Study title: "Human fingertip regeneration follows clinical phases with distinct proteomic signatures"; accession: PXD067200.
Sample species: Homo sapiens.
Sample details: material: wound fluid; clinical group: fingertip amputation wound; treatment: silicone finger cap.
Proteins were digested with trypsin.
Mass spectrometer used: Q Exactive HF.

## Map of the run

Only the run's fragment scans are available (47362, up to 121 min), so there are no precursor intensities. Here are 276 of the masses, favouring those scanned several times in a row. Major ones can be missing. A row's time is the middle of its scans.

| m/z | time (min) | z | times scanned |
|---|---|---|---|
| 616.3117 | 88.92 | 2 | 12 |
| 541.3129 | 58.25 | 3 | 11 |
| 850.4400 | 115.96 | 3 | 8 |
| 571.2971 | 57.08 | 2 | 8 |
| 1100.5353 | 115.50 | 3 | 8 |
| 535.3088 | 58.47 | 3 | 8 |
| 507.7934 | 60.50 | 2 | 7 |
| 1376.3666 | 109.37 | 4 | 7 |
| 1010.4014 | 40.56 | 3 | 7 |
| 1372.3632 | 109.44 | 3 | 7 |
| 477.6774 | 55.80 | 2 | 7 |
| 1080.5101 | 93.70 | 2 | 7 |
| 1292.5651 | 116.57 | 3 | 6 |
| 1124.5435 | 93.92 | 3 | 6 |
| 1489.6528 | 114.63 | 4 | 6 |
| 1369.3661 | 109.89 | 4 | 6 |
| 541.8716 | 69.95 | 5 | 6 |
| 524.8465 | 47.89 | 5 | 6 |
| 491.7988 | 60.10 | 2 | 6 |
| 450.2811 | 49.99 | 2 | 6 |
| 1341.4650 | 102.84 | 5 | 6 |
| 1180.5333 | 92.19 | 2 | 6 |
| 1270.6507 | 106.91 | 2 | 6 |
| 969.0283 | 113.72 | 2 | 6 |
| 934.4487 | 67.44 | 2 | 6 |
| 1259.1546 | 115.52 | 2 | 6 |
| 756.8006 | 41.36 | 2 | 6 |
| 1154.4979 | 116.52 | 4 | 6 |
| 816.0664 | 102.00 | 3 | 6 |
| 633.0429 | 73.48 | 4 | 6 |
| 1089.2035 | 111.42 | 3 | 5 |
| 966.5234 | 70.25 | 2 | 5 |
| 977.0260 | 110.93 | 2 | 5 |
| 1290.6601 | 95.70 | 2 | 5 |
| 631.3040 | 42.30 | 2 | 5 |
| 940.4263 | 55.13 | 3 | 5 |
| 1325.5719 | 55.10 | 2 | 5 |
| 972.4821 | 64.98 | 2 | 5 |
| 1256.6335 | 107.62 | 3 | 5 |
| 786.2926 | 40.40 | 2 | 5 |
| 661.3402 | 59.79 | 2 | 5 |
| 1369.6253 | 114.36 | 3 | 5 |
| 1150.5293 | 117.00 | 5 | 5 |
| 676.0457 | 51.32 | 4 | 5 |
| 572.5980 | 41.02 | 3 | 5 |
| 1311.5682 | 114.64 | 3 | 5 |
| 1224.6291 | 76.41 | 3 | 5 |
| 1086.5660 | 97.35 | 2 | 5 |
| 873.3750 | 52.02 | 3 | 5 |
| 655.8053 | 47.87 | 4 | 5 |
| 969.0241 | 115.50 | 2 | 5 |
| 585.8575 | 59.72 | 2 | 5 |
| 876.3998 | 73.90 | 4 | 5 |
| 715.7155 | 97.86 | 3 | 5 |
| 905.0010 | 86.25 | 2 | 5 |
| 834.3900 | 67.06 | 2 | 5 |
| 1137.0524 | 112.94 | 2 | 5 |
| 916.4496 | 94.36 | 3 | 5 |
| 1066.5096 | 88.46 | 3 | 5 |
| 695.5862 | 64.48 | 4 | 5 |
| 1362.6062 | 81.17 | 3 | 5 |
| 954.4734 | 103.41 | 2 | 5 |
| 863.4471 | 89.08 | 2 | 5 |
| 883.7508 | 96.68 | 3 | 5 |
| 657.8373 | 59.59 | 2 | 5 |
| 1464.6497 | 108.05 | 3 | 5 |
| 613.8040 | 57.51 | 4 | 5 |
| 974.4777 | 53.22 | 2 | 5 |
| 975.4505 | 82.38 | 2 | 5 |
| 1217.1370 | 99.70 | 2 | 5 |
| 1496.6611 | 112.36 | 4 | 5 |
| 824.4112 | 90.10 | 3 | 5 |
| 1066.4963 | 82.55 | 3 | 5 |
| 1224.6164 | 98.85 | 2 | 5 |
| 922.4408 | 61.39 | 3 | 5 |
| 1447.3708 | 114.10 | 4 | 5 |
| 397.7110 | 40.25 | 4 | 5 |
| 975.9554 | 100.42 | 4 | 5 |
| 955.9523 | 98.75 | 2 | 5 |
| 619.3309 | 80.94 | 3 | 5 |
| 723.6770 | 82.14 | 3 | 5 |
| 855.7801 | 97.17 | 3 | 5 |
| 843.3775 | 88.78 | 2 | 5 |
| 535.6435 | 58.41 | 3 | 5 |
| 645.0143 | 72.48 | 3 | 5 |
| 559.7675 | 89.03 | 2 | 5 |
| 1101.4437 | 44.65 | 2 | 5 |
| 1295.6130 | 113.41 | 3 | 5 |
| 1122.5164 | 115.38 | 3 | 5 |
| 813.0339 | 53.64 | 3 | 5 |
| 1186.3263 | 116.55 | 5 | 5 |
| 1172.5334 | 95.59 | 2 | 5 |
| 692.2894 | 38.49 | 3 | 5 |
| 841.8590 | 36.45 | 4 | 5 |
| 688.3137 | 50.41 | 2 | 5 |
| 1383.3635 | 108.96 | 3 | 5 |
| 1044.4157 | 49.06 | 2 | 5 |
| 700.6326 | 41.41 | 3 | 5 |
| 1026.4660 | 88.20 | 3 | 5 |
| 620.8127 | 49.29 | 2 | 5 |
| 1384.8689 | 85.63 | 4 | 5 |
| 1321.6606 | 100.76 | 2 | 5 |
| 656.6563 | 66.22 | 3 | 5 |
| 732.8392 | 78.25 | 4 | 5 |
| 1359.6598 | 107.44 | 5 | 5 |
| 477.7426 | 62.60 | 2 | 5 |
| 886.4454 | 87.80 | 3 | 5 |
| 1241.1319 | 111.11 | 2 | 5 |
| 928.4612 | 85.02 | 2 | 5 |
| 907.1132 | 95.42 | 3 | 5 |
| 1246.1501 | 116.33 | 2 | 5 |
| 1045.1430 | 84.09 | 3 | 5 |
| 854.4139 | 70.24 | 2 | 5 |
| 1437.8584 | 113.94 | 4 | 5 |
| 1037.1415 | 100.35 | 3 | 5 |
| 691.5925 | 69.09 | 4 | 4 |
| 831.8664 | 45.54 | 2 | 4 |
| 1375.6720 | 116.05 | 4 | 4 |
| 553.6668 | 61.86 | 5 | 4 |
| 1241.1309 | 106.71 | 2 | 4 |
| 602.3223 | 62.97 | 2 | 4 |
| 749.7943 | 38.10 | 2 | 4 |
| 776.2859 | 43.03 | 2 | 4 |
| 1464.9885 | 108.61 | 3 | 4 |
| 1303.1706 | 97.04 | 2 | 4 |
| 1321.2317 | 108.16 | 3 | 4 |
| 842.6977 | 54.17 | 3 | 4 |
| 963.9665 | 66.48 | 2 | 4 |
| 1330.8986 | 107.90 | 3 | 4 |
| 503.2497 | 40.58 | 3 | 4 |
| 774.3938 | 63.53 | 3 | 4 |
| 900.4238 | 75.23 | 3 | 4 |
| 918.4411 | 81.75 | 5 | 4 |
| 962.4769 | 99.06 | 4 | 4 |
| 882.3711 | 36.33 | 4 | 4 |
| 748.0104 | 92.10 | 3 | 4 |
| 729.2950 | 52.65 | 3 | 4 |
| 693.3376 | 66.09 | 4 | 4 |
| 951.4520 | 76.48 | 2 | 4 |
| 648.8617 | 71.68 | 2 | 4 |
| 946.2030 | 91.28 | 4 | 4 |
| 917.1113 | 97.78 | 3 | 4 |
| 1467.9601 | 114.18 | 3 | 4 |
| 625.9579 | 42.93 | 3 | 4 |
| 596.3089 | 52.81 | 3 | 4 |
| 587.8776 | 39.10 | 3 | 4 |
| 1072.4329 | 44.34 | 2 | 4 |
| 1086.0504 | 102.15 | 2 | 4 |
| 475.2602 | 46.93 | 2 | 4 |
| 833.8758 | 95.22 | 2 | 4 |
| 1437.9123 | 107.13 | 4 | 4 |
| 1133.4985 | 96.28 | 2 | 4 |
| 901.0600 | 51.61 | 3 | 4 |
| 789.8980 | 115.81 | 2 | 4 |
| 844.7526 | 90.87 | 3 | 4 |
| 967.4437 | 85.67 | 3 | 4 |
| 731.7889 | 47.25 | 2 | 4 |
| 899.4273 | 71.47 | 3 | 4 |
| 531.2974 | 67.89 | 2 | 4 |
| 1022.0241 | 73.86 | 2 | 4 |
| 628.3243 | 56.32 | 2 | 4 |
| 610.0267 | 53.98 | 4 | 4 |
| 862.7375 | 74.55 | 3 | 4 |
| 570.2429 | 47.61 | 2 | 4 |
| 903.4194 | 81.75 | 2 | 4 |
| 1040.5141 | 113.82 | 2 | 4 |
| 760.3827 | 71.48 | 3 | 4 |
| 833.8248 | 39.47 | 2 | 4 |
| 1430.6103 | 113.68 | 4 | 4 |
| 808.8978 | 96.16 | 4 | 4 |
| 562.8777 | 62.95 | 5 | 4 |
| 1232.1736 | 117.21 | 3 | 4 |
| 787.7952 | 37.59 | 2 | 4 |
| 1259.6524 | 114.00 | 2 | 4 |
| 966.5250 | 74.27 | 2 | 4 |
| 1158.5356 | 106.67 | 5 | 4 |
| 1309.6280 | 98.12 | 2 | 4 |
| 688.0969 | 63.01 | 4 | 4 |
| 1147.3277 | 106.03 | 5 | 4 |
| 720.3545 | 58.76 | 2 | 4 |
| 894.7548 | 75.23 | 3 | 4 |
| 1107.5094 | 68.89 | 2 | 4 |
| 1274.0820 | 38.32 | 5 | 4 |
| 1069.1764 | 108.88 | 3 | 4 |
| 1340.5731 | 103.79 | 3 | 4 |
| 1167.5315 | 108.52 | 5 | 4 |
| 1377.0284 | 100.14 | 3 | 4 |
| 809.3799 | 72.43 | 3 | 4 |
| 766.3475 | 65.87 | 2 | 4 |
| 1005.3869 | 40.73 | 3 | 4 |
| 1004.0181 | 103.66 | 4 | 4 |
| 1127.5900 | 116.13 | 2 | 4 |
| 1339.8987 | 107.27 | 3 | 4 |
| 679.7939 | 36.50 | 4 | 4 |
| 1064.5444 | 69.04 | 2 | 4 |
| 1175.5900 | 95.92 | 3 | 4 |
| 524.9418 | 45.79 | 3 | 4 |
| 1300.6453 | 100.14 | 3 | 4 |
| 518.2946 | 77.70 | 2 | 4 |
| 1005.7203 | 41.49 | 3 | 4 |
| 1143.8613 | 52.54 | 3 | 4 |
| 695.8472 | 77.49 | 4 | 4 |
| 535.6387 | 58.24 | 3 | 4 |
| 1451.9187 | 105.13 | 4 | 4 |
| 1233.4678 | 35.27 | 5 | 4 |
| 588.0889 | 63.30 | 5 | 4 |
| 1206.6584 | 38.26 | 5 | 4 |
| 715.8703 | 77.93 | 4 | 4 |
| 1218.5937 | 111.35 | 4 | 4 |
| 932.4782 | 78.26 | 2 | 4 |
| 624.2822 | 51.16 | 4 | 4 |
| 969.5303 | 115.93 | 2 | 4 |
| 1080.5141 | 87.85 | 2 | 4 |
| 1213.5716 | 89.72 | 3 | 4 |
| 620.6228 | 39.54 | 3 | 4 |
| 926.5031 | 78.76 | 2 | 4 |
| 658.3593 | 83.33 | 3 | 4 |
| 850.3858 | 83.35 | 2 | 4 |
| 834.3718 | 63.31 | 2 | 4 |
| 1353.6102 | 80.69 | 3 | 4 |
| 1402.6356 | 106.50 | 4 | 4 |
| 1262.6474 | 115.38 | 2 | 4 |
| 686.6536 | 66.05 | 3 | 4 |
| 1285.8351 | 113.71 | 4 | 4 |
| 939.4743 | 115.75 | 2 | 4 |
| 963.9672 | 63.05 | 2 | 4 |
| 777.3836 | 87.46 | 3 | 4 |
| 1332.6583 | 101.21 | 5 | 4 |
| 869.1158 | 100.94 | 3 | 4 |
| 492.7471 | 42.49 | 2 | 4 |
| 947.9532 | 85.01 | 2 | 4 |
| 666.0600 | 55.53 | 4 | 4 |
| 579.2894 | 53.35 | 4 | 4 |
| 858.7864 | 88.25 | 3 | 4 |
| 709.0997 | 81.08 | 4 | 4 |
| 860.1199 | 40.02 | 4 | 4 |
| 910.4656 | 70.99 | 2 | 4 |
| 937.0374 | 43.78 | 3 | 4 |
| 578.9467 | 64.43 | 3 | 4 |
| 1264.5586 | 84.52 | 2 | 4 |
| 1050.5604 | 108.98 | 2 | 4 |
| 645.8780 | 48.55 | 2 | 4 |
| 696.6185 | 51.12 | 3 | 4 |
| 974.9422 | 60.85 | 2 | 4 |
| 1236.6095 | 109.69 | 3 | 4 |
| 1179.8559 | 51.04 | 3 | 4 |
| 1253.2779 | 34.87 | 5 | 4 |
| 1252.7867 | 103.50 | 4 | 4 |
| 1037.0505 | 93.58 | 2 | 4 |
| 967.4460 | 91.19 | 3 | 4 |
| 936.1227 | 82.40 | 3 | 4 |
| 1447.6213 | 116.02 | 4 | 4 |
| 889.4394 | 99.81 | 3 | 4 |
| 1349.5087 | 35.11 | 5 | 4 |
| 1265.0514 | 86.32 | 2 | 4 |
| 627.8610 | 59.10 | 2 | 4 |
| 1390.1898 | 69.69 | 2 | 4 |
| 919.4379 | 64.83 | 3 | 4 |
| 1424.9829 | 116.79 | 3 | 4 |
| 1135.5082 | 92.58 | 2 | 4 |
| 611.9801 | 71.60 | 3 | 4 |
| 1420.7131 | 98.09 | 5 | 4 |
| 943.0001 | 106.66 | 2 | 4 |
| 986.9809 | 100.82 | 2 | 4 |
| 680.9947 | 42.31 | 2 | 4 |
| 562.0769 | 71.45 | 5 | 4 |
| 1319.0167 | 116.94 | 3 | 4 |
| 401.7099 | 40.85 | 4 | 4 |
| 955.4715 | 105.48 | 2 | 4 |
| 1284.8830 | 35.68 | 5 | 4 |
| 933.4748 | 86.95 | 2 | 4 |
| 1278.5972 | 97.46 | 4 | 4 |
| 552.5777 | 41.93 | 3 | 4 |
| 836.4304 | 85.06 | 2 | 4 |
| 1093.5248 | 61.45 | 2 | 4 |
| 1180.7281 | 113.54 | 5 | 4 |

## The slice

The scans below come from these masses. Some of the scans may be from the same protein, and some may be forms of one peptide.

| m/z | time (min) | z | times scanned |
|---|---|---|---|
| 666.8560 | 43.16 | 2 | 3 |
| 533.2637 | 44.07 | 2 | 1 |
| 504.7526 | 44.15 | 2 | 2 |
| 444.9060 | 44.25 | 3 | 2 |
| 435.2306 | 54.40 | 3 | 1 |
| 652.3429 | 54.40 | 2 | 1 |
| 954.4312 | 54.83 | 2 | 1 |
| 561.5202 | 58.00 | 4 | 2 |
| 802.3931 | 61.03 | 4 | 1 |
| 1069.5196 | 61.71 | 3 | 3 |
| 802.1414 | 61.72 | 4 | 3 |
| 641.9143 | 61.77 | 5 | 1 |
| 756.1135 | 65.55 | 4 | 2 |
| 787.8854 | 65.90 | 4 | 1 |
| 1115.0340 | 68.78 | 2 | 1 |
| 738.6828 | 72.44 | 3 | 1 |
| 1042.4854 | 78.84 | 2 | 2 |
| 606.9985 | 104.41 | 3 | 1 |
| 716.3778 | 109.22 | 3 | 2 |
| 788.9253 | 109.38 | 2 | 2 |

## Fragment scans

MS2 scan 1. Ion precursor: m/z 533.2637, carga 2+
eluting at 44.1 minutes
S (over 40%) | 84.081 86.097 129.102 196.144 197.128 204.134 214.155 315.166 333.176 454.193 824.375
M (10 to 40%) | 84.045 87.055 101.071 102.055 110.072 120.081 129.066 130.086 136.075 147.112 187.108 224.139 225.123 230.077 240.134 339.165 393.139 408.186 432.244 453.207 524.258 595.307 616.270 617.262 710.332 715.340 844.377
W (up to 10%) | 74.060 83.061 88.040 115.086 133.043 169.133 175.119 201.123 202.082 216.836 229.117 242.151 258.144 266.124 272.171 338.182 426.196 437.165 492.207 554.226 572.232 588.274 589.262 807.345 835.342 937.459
Rank 1: QINDYVE(+57.02)K (favoured)
Protein: Alpha-1-antitrypsin (SERPINA1, P01009), if the peptide is right
Interpreted peaks: 147.112 (y1) | 333.176 (y2) | 432.244 (y3) | 595.307 (y4) | 710.332 (y5) | 824.375 (y6) | 937.459 (y7) | 242.151 (b2) | 129.102 (y1-H2O) | 130.086 (y1-NH3) | 315.166 (y2-H2O) | 807.345 (y6-NH3) | 224.139 (b2-H2O) | 225.123 (b2-NH3) | 338.182 (b3-H2O) | 339.165 (b3-NH3) | 453.207 (b4-H2O) | 454.193 (b4-NH3) | 616.270 (b5-H2O) | 715.340 (b6-H2O) | 101.071 (a1) | 214.155 (a2) | 524.258 (precursor-H2O 2+) | 202.082 (internal ND-CO) | 230.077 (internal ND) | 393.139 (internal NDY) | 492.207 (internal NDYV) | 84.045 (immonium Q-NH3) | 84.081 (immonium K-NH3) | 86.097 (immonium L/I) | 87.055 (immonium N) | 88.040 (immonium D) | 136.075 (immonium Y)

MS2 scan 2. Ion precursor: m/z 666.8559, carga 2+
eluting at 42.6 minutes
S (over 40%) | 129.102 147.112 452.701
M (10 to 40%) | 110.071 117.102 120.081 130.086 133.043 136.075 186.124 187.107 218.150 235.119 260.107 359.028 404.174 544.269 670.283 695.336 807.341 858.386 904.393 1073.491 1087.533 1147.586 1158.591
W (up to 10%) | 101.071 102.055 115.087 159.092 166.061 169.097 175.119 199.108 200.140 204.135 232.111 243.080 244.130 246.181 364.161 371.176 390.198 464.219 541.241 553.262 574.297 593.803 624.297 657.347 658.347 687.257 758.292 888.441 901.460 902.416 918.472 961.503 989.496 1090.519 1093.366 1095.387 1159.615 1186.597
Rank 1: GKWERPFE(+57.02)VK (probable)
Protein: Alpha-1-antitrypsin (SERPINA1, P01009)
Interpreted peaks: 147.112 (y1) | 246.181 (y2) | 961.503 (y7) | 1147.586 (y8) | 574.297 (y8 2+) | 186.124 (b2) | 657.347 (b5) | 901.460 (b7) | 1087.533 (b8) | 544.269 (b8 2+) | 1186.597 (b9) | 593.803 (b9 2+) | 129.102 (y1-H2O) | 130.086 (y1-NH3) | 169.097 (b2-NH3) | 658.347 (precursor-NH3 2+) | 102.055 (immonium E) | 120.081 (immonium F) | 159.092 (immonium W)

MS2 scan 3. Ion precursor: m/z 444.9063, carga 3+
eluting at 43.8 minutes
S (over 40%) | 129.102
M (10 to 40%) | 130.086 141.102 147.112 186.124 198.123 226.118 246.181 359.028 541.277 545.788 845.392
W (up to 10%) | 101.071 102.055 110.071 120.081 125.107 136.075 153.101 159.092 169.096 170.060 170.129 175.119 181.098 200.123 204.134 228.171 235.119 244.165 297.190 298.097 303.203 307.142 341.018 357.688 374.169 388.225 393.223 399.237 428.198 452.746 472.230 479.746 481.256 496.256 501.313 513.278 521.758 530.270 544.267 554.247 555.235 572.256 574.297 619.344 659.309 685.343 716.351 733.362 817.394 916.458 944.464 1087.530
Same neutral mass as scan 2, in a different charge state. A modification may sit on another residue here, which would move the fragments between the two sites. Shared peaks include scan 2's b2, b8, b8 2+, y1, y2 and y8 2+.
Rank 1: GKWE(+57.02)RPFEVK (uncertain) / GK(+57.02)WERPFEVK (outside chance)
Protein: Alpha-1-antitrypsin (SERPINA1, P01009), if the peptide is right
Interpreted peaks under the best match: 147.112 (y1) | 246.181 (y2) | 619.344 (y5) | 388.225 (y6 2+) | 481.256 (y7 2+) | 574.297 (y8 2+) | 186.124 (b2) | 357.688 (b5 2+) | 479.746 (b7 2+) | 1087.530 (b8) | 544.267 (b8 2+) | 129.102 (y1-H2O) | 130.086 (y1-NH3) | 228.171 (y2-H2O) | 169.096 (b2-NH3) | 374.169 (internal PFE) | 530.270 (internal RPFE) | 102.055 (immonium E) | 120.081 (immonium F) | 159.092 (immonium W)

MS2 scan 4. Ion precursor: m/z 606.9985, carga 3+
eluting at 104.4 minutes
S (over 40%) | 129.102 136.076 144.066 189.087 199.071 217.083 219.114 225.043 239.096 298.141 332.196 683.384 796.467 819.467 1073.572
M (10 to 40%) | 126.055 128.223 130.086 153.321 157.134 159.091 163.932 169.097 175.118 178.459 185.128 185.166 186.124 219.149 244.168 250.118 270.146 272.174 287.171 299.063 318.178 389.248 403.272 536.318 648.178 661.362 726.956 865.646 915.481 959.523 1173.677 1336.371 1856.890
Rank 1: DTVFALVNYIFFK(+57.02)GK (favoured)
Protein: Alpha-1-antitrypsin (SERPINA1, P01009), if the peptide is right
Interpreted peaks: 389.248 (y3) | 536.318 (y4) | 683.384 (y5) | 796.467 (y6) | 959.523 (y7) | 1073.572 (y8) | 217.083 (b2) | 129.102 (y1-H2O) | 130.086 (y1-NH3) | 186.124 (y2-H2O) | 199.071 (b2-H2O) | 298.141 (b3-H2O) | 189.087 (a2) | 157.134 (internal AL-CO) | 185.128 (internal AL) | 219.114 (internal FA) | 318.178 (internal VFA) | 332.196 (internal FAL) | 136.076 (immonium Y)

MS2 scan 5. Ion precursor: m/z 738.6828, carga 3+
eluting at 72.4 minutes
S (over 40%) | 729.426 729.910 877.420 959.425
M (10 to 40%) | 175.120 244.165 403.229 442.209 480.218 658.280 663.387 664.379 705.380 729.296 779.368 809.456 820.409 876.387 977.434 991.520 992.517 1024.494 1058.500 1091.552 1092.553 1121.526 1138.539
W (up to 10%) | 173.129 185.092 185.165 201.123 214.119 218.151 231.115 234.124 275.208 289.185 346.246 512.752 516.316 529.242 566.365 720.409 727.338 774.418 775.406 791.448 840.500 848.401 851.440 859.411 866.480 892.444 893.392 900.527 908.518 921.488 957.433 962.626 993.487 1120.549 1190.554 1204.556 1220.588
Rank 1: (+27.99)-LYHSEAFTVNFGDTEEAKK (favoured)
Protein: Alpha-1-antitrypsin (SERPINA1, P01009), if the peptide is right
Interpreted peaks: 275.208 (y2) | 346.246 (y3) | 705.380 (y6) | 820.409 (y7) | 877.420 (y8) | 1024.494 (y9) | 512.752 (y9 2+) | 1138.539 (y10) | 442.209 (b3) | 529.242 (b4) | 658.280 (b5) | 876.387 (b7) | 977.434 (b8) | 1190.554 (b10) | 859.411 (y8-H2O) | 1220.588 (y11-NH3) | 959.425 (b8-H2O) | 480.218 (b8-H2O 2+) | 1058.500 (b9-H2O) | 848.401 (a7) | 173.129 (internal TV-CO) | 201.123 (internal TV) | 214.119 (internal VN)

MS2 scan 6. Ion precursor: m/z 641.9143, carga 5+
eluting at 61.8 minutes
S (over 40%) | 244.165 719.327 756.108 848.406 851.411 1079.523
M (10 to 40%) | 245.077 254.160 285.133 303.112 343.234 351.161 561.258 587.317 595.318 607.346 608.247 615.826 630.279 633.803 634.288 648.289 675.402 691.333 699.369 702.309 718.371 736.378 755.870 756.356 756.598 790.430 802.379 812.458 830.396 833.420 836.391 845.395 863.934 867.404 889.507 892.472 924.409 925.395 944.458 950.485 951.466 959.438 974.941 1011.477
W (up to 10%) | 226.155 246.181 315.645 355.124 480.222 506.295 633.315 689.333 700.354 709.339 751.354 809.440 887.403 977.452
Rank 1: GKWERPFEVKDTEE(+57.02)EDFHVDQVTTVK (outside chance) / GKWERPFEVKD(+57.02)TEEEDFHVDQVTTVK (outside chance) / GKWERPFEVKDTE(+57.02)EEDFHVDQVTTVK (outside chance) / GKWERPFEVKDTEEE(+57.02)DFHVDQVTTVK (outside chance)
Protein: Alpha-1-antitrypsin (SERPINA1, P01009), if the peptide is right
Interpreted peaks under the best match: 246.181 (y2) | 675.402 (y6) | 790.430 (y7) | 889.507 (y8) | 587.317 (y10 2+) | 709.339 (y12 2+) | 802.379 (y13 2+) | 974.941 (y16 2+) | 959.438 (b15 2+) | 700.354 (y12-H2O 2+) | 1079.523 (y18-H2O 2+) | 736.378 (b6-H2O)

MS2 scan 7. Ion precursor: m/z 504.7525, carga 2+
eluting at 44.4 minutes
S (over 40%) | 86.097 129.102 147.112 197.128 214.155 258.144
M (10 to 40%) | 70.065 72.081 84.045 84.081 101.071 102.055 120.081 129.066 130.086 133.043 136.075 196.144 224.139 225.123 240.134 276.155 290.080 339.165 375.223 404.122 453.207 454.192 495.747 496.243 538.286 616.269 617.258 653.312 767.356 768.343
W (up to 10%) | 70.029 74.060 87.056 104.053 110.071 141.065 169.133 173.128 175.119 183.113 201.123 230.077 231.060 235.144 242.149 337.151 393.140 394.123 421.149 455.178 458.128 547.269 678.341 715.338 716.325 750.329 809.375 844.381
Rank 1: QINDYVEK (secure)
Protein: Alpha-1-antitrypsin (SERPINA1, P01009)
Interpreted peaks: 147.112 (y1) | 276.155 (y2) | 375.223 (y3) | 538.286 (y4) | 653.312 (y5) | 767.356 (y6) | 242.149 (b2) | 129.102 (y1-H2O) | 130.086 (y1-NH3) | 258.144 (y2-H2O) | 750.329 (y6-NH3) | 224.139 (b2-H2O) | 225.123 (b2-NH3) | 339.165 (b3-NH3) | 453.207 (b4-H2O) | 454.192 (b4-NH3) | 616.269 (b5-H2O) | 617.258 (b5-NH3) | 715.338 (b6-H2O) | 716.325 (b6-NH3) | 844.381 (b7-H2O) | 101.071 (a1) | 214.155 (a2) | 495.747 (precursor-H2O 2+) | 496.243 (precursor-NH3 2+) | 230.077 (internal ND) | 393.140 (internal NDY) | 72.081 (immonium V) | 84.045 (immonium E-H2O) | 84.081 (immonium K-NH3) | 86.097 (immonium L/I) | 87.056 (immonium N) | 102.055 (immonium E) | 136.075 (immonium Y)

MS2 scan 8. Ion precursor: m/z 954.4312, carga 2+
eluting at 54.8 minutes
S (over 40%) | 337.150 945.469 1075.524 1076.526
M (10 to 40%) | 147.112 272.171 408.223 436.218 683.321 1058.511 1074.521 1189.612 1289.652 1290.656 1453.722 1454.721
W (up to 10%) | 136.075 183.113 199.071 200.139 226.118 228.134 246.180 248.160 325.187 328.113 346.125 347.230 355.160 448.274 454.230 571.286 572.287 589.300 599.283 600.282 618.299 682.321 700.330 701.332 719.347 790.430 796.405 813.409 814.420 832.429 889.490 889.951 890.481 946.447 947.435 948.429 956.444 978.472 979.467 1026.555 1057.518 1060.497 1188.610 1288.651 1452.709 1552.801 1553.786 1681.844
Rank 1: none found

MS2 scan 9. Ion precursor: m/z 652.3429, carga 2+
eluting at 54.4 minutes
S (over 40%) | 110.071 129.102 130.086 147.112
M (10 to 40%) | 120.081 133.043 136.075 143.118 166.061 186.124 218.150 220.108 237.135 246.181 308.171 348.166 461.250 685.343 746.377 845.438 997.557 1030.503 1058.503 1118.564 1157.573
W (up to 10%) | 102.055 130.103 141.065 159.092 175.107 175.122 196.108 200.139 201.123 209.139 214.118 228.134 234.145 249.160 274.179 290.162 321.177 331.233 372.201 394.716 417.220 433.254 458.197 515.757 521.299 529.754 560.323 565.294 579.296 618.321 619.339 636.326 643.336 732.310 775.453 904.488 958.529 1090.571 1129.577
Relative to scan 2, the neutral mass is about 29.03 Da lighter. Shared peaks include that scan's y1 and y2. Shifted by that mass, divided by the ion's charge: that scan's b8 to 1058.503, b8 2+ to 529.754, b9 to 1157.573, b9 2+ to 579.296.
Rank 1: (+27.99)-GKWERPFEVK (uncertain) / GK(+27.99)WERPFEVK (outside chance)
Protein: Alpha-1-antitrypsin (SERPINA1, P01009)
Interpreted peaks under the best match: 147.112 (y1) | 246.181 (y2) | 619.339 (y5) | 775.453 (y6) | 904.488 (y7) | 1090.571 (y8) | 214.118 (b2) | 685.343 (b5) | 1058.503 (b8) | 529.754 (b8 2+) | 1157.573 (b9) | 579.296 (b9 2+) | 129.102 (y1-H2O) | 130.086 (y1-NH3) | 196.108 (b2-H2O) | 186.124 (a2) | 372.201 (a3) | 1030.503 (a8) | 1129.577 (a9) | 643.336 (precursor-H2O 2+) | 102.055 (immonium E) | 120.081 (immonium F) | 159.092 (immonium W) | 130.103 (y1-H2O 13C)

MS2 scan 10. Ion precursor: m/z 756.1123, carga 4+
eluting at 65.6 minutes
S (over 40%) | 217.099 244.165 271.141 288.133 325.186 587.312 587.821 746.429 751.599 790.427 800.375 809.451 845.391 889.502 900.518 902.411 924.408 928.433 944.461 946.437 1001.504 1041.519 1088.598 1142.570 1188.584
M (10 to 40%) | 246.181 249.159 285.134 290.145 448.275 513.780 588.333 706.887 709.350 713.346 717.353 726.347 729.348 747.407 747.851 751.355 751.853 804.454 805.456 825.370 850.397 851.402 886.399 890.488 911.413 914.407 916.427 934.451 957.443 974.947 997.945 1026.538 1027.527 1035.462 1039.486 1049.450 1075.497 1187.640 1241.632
Rank 1: WERPFEVK(+58.01)DTEEEDFHVDQVTTVK (uncertain)
Protein: Alpha-1-antitrypsin (SERPINA1, P01009), if the peptide is right
Interpreted peaks: 246.181 (y2) | 448.275 (y4) | 790.427 (y7) | 889.502 (y8) | 513.780 (y9 2+) | 587.312 (y10 2+) | 709.350 (y12 2+) | 946.437 (y16 2+) | 1039.486 (y17 2+) | 726.347 (y18 3+) | 845.391 (b6) | 944.461 (b7) | 729.348 (b11-H2O 2+) | 288.133 (a2) | 751.599 (precursor-H2O 4+) | 751.853 (precursor-NH3 4+)

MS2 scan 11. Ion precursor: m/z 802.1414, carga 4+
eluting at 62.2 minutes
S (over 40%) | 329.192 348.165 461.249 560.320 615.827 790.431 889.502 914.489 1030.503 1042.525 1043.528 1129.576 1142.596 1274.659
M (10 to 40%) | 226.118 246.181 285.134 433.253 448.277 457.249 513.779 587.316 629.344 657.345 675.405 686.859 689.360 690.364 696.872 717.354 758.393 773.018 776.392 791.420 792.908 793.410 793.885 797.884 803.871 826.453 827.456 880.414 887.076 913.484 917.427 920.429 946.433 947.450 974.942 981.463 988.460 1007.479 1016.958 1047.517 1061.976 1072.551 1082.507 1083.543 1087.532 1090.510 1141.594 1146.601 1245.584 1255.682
Rank 1: GKWERPFEVKDTEEED(+57.02)FHVDQVTTVK (outside chance) / GKWERPFEVKDTE(+57.02)EEDFHVDQVTTVK (outside chance) / GKWERPFEVKDTEEE(+57.02)DFHVDQVTTVK (outside chance) / GKWERPFEVKDTEE(+57.02)EDFHVDQVTTVK (outside chance)
Protein: Alpha-1-antitrypsin (SERPINA1, P01009), if the peptide is right
Interpreted peaks under the best match: 246.181 (y2) | 448.277 (y4) | 675.405 (y6) | 790.431 (y7) | 889.502 (y8) | 513.779 (y9 2+) | 587.316 (y10 2+) | 917.427 (y15 2+) | 974.942 (y16 2+) | 1007.479 (y24 3+) | 657.345 (b5) | 1030.503 (b8) | 1129.576 (b9) | 629.344 (b10 2+) | 686.859 (b11 2+) | 1016.958 (b16 2+) | 1090.510 (b17 2+) | 773.018 (b18 3+) | 887.076 (b21 3+) | 797.884 (precursor-NH3 4+)

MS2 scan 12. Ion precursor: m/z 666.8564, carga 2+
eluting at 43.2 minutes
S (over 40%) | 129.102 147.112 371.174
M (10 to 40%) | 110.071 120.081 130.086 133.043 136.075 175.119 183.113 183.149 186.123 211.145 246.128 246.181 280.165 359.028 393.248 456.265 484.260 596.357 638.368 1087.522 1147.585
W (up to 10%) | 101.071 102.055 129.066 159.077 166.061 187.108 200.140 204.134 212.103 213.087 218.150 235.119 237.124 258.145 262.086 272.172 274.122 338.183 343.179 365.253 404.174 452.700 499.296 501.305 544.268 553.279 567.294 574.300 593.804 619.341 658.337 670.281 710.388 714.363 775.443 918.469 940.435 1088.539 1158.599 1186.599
Same precursor as scan 2. A modification may sit on another residue here, which would move the fragments between the two sites. Shared peaks include scan 2's b8, b8 2+, b9, b9 2+, y1, y2, y8 and y8 2+.
Rank 1: GKWE(+57.02)RPFEVK (favoured)
Protein: Alpha-1-antitrypsin (SERPINA1, P01009), if the peptide is right
Interpreted peaks: 147.112 (y1) | 246.181 (y2) | 619.341 (y5) | 775.443 (y6) | 1147.585 (y8) | 574.300 (y8 2+) | 186.123 (b2) | 714.363 (b5) | 1087.522 (b8) | 544.268 (b8 2+) | 1186.599 (b9) | 593.804 (b9 2+) | 129.102 (y1-H2O) | 130.086 (y1-NH3) | 1158.599 (a9) | 658.337 (precursor-NH3 2+) | 102.055 (immonium E) | 120.081 (immonium F)

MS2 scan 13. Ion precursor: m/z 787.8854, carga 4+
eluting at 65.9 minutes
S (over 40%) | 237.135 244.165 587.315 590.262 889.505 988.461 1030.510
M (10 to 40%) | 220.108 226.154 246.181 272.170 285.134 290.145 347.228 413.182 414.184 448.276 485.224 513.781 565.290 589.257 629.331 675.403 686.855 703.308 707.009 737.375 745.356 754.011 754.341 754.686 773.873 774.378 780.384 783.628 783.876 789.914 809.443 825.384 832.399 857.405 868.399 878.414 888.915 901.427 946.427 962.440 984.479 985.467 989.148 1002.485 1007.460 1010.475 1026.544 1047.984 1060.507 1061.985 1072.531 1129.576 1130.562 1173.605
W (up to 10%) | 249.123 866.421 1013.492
Rank 1: GKWERPFEVKDTEEEDFHVDQVTTVK (secure)
Protein: Alpha-1-antitrypsin (SERPINA1, P01009)
Interpreted peaks: 246.181 (y2) | 347.228 (y3) | 448.276 (y4) | 675.403 (y6) | 889.505 (y8) | 1026.544 (y9) | 513.781 (y9 2+) | 587.315 (y10 2+) | 773.873 (y13 2+) | 888.915 (y15 2+) | 946.427 (y16 2+) | 1010.475 (y17 2+) | 707.009 (y18 3+) | 1030.510 (b8) | 1129.576 (b9) | 565.290 (b9 2+) | 629.331 (b10 2+) | 686.855 (b11 2+) | 737.375 (b12 2+) | 866.421 (b14 2+) | 988.461 (b16 2+) | 1061.985 (b17 2+) | 754.011 (b18 3+) | 825.384 (b20 3+) | 1013.492 (b8-NH3) | 857.405 (b14-H2O 2+) | 783.628 (precursor-NH3 4+) | 237.135 (internal HV) | 285.134 (internal FH) | 754.341 (b18 3+ 13C) | 774.378 (y13 2+ 13C) | 783.876 (precursor-NH3 4+ 13C)

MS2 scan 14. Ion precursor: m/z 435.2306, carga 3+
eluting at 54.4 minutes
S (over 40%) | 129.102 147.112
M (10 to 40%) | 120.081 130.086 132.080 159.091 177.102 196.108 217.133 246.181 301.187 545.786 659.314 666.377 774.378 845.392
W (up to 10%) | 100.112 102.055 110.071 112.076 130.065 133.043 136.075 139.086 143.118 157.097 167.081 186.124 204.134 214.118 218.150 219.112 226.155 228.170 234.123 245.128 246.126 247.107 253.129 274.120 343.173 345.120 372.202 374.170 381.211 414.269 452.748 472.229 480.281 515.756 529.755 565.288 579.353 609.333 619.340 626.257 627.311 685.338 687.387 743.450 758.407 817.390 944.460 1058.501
Against scan 2, the neutral mass is about 29.03 Da lighter. Recurring here: scan 2's y1 and y2. Moved by the same mass, divided by the ion's charge: scan 2's b8 to 1058.501, b8 2+ to 529.755.
Rank 1: (+27.99)-GKWERPFEVK (favoured) / GK(+27.99)WERPFEVK (outside chance)
Protein: Alpha-1-antitrypsin (SERPINA1, P01009)
Interpreted peaks under the best match: 147.112 (y1) | 246.181 (y2) | 619.340 (y5) | 452.748 (y7 2+) | 545.786 (y8 2+) | 214.118 (b2) | 685.338 (b5) | 343.173 (b5 2+) | 1058.501 (b8) | 529.755 (b8 2+) | 129.102 (y1-H2O) | 130.086 (y1-NH3) | 228.170 (y2-H2O) | 196.108 (b2-H2O) | 186.124 (a2) | 372.202 (a3) | 374.170 (internal PFE) | 472.229 (internal WER) | 102.055 (immonium E) | 120.081 (immonium F) | 159.091 (immonium W)

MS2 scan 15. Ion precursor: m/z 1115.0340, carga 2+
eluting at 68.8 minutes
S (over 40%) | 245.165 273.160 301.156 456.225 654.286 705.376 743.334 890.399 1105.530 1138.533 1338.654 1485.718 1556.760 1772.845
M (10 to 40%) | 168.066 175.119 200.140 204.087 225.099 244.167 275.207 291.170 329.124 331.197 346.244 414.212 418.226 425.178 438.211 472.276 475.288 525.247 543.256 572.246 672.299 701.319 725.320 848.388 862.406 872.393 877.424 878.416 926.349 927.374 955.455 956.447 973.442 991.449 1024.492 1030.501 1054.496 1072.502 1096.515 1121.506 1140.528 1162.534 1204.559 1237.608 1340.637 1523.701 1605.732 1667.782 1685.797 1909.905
Rank 1: (+43.01)-LYHSEAFTVNFGDTEEAKK (favoured)
Protein: Alpha-1-antitrypsin (SERPINA1, P01009), if the peptide is right
Interpreted peaks: 275.207 (y2) | 346.244 (y3) | 475.288 (y4) | 705.376 (y6) | 877.424 (y8) | 1024.492 (y9) | 1138.533 (y10) | 1237.608 (y11) | 1338.654 (y12) | 1485.718 (y13) | 1556.760 (y14) | 1685.797 (y15) | 1772.845 (y16) | 1909.905 (y17) | 955.455 (y17 2+) | 1121.506 (y10-NH3) | 1667.782 (y15-H2O) | 878.416 (y16-NH3 2+) | 425.178 (internal HSEA)

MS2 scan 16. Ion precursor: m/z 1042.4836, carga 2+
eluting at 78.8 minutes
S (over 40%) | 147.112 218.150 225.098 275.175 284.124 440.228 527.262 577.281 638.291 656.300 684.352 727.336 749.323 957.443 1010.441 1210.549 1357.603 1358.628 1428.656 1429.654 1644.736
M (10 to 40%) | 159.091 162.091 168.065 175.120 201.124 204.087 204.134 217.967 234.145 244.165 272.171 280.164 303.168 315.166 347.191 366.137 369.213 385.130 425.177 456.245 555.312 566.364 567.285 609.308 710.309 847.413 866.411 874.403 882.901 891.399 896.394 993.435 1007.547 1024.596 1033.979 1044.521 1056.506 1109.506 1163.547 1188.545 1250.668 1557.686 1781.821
Rank 1: (+26.02)-LYHSEAFTVNFGDTEEAK (probable)
Protein: Alpha-1-antitrypsin (SERPINA1, P01009)
Interpreted peaks: 147.112 (y1) | 218.150 (y2) | 347.191 (y3) | 577.281 (y5) | 749.323 (y7) | 896.394 (y8) | 1010.441 (y9) | 1109.506 (y10) | 1210.549 (y11) | 1357.603 (y12) | 1428.656 (y13) | 1557.686 (y14) | 1644.736 (y15) | 891.399 (y16 2+) | 303.168 (b2) | 440.228 (b3) | 527.262 (b4) | 656.300 (b5) | 727.336 (b6) | 874.403 (b7) | 1188.545 (b10) | 201.124 (y2-NH3) | 638.291 (b5-H2O) | 957.443 (b8-H2O) | 1056.506 (b9-H2O) | 275.175 (a2) | 1033.979 (precursor-NH3 2+) | 225.098 (internal HS) | 315.166 (internal TVN) | 425.177 (internal HSEA) | 1429.654 (y13 13C)

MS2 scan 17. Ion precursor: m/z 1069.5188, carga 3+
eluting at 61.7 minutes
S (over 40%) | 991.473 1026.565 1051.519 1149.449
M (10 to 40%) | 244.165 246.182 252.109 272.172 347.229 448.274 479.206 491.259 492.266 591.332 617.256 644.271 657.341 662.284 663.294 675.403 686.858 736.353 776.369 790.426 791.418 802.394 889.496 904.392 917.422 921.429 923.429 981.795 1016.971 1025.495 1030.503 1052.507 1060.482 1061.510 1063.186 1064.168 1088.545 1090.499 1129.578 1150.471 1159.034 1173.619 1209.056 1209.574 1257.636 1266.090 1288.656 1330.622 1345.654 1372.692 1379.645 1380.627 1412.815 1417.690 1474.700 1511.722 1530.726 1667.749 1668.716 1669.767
Rank 1: unassigned

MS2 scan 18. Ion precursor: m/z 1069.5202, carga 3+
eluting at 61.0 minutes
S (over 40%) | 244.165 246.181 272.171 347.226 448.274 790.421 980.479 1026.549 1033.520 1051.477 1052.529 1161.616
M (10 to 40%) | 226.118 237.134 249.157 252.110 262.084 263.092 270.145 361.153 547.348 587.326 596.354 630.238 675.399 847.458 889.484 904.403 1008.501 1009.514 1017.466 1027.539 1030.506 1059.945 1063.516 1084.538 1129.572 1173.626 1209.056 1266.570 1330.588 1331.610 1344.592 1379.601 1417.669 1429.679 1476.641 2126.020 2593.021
Rank 1: GKWERPFEVK(+58.01)DTEEEDFHVDQVTTVK (outside chance)
Protein: Alpha-1-antitrypsin (SERPINA1, P01009), if the peptide is right
Interpreted peaks: 246.181 (y2) | 347.226 (y3) | 448.274 (y4) | 547.348 (y5) | 675.399 (y6) | 790.421 (y7) | 889.484 (y8) | 1026.549 (y9) | 1173.626 (y10) | 587.326 (y10 2+) | 1417.669 (y12) | 1030.506 (b8) | 1129.572 (b9) | 1017.466 (b16 2+) | 1209.056 (b19 2+) | 1266.570 (b20 2+) | 1330.588 (b21 2+) | 1009.514 (y9-NH3) | 1063.516 (precursor-H2O 3+)

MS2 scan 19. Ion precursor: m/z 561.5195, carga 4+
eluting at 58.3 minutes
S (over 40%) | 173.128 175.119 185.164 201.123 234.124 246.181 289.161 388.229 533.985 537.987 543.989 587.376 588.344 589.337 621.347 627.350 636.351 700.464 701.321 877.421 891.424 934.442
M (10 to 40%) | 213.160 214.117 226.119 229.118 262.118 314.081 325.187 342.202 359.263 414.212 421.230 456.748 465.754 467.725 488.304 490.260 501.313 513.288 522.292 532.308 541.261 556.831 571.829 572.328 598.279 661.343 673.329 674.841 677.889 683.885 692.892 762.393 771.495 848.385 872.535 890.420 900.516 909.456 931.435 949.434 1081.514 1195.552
Rank 1: LYHSEAFTVNFGDTEEAK(+57.02)K (uncertain) / LYHSEAFTVNFGDTEE(+57.02)AKK (outside chance)
Protein: Alpha-1-antitrypsin (SERPINA1, P01009), if the peptide is right
Interpreted peaks under the best match: 532.308 (y4) | 661.343 (y5) | 762.393 (y6) | 877.421 (y7) | 934.442 (y8) | 467.725 (y8 2+) | 1081.514 (y9) | 541.261 (y9 2+) | 1195.552 (y10) | 598.279 (y10 2+) | 414.212 (b3) | 701.321 (b6) | 848.385 (b7) | 949.434 (b8) | 931.435 (b8-H2O) | 673.329 (a6)

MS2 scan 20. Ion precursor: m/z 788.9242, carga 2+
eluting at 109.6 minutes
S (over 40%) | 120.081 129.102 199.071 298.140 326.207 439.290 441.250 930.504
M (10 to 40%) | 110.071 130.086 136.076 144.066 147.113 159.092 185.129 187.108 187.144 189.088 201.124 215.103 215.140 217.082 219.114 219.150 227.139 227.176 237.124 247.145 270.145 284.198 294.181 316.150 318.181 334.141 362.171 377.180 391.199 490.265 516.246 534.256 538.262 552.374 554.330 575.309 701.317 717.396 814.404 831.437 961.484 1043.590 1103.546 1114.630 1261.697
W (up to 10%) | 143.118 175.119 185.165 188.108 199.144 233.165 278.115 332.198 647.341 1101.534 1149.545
Rank 1: DTVFALVNYIFFK (secure)
Protein: Alpha-1-antitrypsin (SERPINA1, P01009)
Interpreted peaks: 147.113 (y1) | 294.181 (y2) | 441.250 (y3) | 554.330 (y4) | 717.396 (y5) | 831.437 (y6) | 930.504 (y7) | 1043.590 (y8) | 1114.630 (y9) | 1261.697 (y10) | 217.082 (b2) | 316.150 (b3) | 534.256 (b5) | 647.341 (b6) | 129.102 (y1-H2O) | 130.086 (y1-NH3) | 199.071 (b2-H2O) | 298.140 (b3-H2O) | 516.246 (b5-H2O) | 189.088 (a2) | 185.129 (internal AL) | 201.124 (internal TV) | 219.114 (internal FA) | 219.150 (internal VF-CO) | 247.145 (internal VF) | 278.115 (internal NY) | 284.198 (internal ALV) | 318.181 (internal VFA) | 332.198 (internal FAL) | 377.180 (internal VNY) | 391.199 (internal NYI) | 490.265 (internal LVNY) | 538.262 (internal NYIF) | 120.081 (immonium F) | 136.076 (immonium Y)

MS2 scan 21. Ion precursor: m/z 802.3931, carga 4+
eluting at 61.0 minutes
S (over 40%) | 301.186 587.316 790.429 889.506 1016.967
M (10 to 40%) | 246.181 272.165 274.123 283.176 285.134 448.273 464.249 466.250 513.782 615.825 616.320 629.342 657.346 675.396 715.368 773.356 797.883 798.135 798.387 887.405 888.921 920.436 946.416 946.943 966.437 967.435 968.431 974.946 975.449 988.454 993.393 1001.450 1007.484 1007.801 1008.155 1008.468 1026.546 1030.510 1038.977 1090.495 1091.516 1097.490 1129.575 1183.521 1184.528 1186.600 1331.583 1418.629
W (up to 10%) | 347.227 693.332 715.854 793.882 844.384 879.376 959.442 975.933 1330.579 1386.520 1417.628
Rank 1: GKWERPFEVK(+58.01)DTEEEDFHVDQVTTVK (outside chance)
Protein: Alpha-1-antitrypsin (SERPINA1, P01009), if the peptide is right
Interpreted peaks: 246.181 (y2) | 347.227 (y3) | 448.273 (y4) | 675.396 (y6) | 790.429 (y7) | 889.506 (y8) | 1026.546 (y9) | 513.782 (y9 2+) | 587.316 (y10 2+) | 888.921 (y15 2+) | 946.416 (y16 2+) | 693.332 (y17 3+) | 1007.801 (y24 3+) | 657.346 (b5) | 1030.510 (b8) | 1129.575 (b9) | 715.854 (b11 2+) | 773.356 (b18 3+) | 1330.579 (b21 2+) | 887.405 (b21 3+) | 920.436 (b22 3+) | 1008.468 (b16-H2O 2+) | 797.883 (precursor-H2O 4+) | 798.135 (precursor-NH3 4+) | 798.387 (precursor-NH3 4+ 13C)

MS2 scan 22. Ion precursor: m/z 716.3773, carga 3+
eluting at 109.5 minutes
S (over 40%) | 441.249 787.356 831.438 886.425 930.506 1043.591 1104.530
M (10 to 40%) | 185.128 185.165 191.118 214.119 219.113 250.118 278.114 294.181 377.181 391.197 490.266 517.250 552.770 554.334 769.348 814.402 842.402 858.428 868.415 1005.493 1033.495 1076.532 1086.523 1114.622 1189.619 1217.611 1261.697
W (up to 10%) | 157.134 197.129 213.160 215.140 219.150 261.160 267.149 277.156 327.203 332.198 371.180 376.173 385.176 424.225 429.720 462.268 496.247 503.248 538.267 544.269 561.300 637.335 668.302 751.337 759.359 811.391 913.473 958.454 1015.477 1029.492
Rank 1: ELDRD(+57.02)TVFALVNYIFFK (uncertain) / ELD(+57.02)RDTVFALVNYIFFK (outside chance) / E(+57.02)LDRDTVFALVNYIFFK (outside chance)
Protein: Alpha-1-antitrypsin (SERPINA1, P01009), if the peptide is right
Interpreted peaks under the best match: 294.181 (y2) | 441.249 (y3) | 554.334 (y4) | 831.438 (y6) | 930.506 (y7) | 1043.591 (y8) | 1114.622 (y9) | 1261.697 (y10) | 787.356 (b6) | 886.425 (b7) | 1033.495 (b8) | 517.250 (b8 2+) | 1104.530 (b9) | 552.770 (b9 2+) | 1217.611 (b10) | 277.156 (y2-NH3) | 424.225 (y3-NH3) | 913.473 (y7-NH3) | 496.247 (b4-H2O) | 668.302 (b5-H2O) | 769.348 (b6-H2O) | 385.176 (b6-H2O 2+) | 868.415 (b7-H2O) | 1015.477 (b8-H2O) | 1086.523 (b9-H2O) | 215.140 (a2) | 759.359 (a6) | 858.428 (a7) | 1005.493 (a8) | 1076.532 (a9) | 1189.619 (a10) | 157.134 (internal AL-CO) | 185.128 (internal AL) | 185.165 (internal LV-CO) | 191.118 (internal FA-CO) | 213.160 (internal LV) | 214.119 (internal VN) | 219.113 (internal FA) | 250.118 (internal NY-CO) | 261.160 (internal IF) | 278.114 (internal NY) | 327.203 (internal LVN) | 332.198 (internal FAL) | 377.181 (internal VNY) | 391.197 (internal NYI) | 490.266 (internal LVNY) | 538.267 (internal NYIF)

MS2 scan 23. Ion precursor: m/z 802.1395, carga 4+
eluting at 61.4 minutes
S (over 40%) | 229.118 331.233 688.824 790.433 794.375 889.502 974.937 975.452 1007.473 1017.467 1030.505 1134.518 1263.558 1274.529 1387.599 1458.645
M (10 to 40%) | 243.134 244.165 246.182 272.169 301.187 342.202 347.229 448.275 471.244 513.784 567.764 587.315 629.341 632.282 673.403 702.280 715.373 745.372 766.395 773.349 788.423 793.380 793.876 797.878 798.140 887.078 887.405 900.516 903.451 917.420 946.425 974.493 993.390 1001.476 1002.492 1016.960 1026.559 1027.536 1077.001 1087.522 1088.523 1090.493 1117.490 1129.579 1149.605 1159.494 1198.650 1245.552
Rank 1: GKWERPFEVKD(+57.02)TEEEDFHVDQVTTVK (outside chance) / GKWERPFEVKDTEEED(+57.02)FHVDQVTTVK (outside chance) / GKWERPFEVKDTE(+57.02)EEDFHVDQVTTVK (outside chance) / GKWERPFEVKDTEE(+57.02)EDFHVDQVTTVK (outside chance)
Protein: Alpha-1-antitrypsin (SERPINA1, P01009), if the peptide is right
Interpreted peaks under the best match: 246.182 (y2) | 347.229 (y3) | 448.275 (y4) | 790.433 (y7) | 889.502 (y8) | 1026.559 (y9) | 513.784 (y9 2+) | 587.315 (y10 2+) | 974.937 (y16 2+) | 1088.523 (y18 2+) | 1007.473 (y24 3+) | 1030.505 (b8) | 1129.579 (b9) | 629.341 (b10 2+) | 715.373 (b11 2+) | 1016.960 (b16 2+) | 1090.493 (b17 2+) | 887.078 (b21 3+) | 797.878 (precursor-NH3 4+) | 887.405 (b21 3+ 13C) | 1017.467 (b16 2+ 13C)

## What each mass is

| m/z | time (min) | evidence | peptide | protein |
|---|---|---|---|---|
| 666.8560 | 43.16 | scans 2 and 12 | GKWERPFE(+57.02)VK | SERPINA1 |
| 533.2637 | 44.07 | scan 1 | QINDYVE(+57.02)K (uncertain) | SERPINA1, if the peptide is right |
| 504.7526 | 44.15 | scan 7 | QINDYVEK | SERPINA1 |
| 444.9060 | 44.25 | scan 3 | GKWE(+57.02)RPFEVK (uncertain) | SERPINA1, if the peptide is right |
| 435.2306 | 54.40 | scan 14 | (+27.99)-GKWERPFEVK (site uncertain) | SERPINA1 |
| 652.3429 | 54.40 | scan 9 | (+27.99)-GKWERPFEVK (site uncertain) | SERPINA1 |
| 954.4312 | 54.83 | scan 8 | no label | - |
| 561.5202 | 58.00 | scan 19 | LYHSEAFTVNFGDTEEAK(+57.02)K (only a guess) | SERPINA1, if the peptide is right |
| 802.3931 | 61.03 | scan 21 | GKWERPFEVK(+58.01)DTEEEDFHVDQVTTVK (only a guess) | SERPINA1, if the peptide is right |
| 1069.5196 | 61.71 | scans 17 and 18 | GKWERPFEVK(+58.01)DTEEEDFHVDQVTTVK (only a guess) | SERPINA1, if the peptide is right |
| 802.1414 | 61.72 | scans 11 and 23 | GKWERPFEVKD(+57.02)TEEEDFHVDQVTTVK (only a guess) | SERPINA1, if the peptide is right |
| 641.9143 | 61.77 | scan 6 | GKWERPFEVKDTEE(+57.02)EDFHVDQVTTVK (only a guess) | SERPINA1, if the peptide is right |
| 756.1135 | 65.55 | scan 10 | WERPFEVK(+58.01)DTEEEDFHVDQVTTVK (only a guess) | SERPINA1, if the peptide is right |
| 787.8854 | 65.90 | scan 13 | GKWERPFEVKDTEEEDFHVDQVTTVK | SERPINA1 |
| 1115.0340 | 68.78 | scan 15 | (+43.01)-LYHSEAFTVNFGDTEEAKK (uncertain) | SERPINA1, if the peptide is right |
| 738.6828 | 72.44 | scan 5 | (+27.99)-LYHSEAFTVNFGDTEEAKK (uncertain) | SERPINA1, if the peptide is right |
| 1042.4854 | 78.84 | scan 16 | (+26.02)-LYHSEAFTVNFGDTEEAK | SERPINA1 |
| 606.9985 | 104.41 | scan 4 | DTVFALVNYIFFK(+57.02)GK (uncertain) | SERPINA1, if the peptide is right |
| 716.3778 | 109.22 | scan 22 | ELDRD(+57.02)TVFALVNYIFFK (only a guess) | SERPINA1, if the peptide is right |
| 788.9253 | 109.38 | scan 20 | DTVFALVNYIFFK | SERPINA1 |

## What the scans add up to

- Scans 2, 7, 9, 13, 14, 16 and 20: 5 peptides of Alpha-1-antitrypsin (SERPINA1, P01009). These scans cover residues 161-178, 180-187 and 203-241 of its 418 residues. Scans 1, 3, 4, 5, 6, 10, 11, 12, 15, 18, 19, 21, 22 and 23 may belong here too.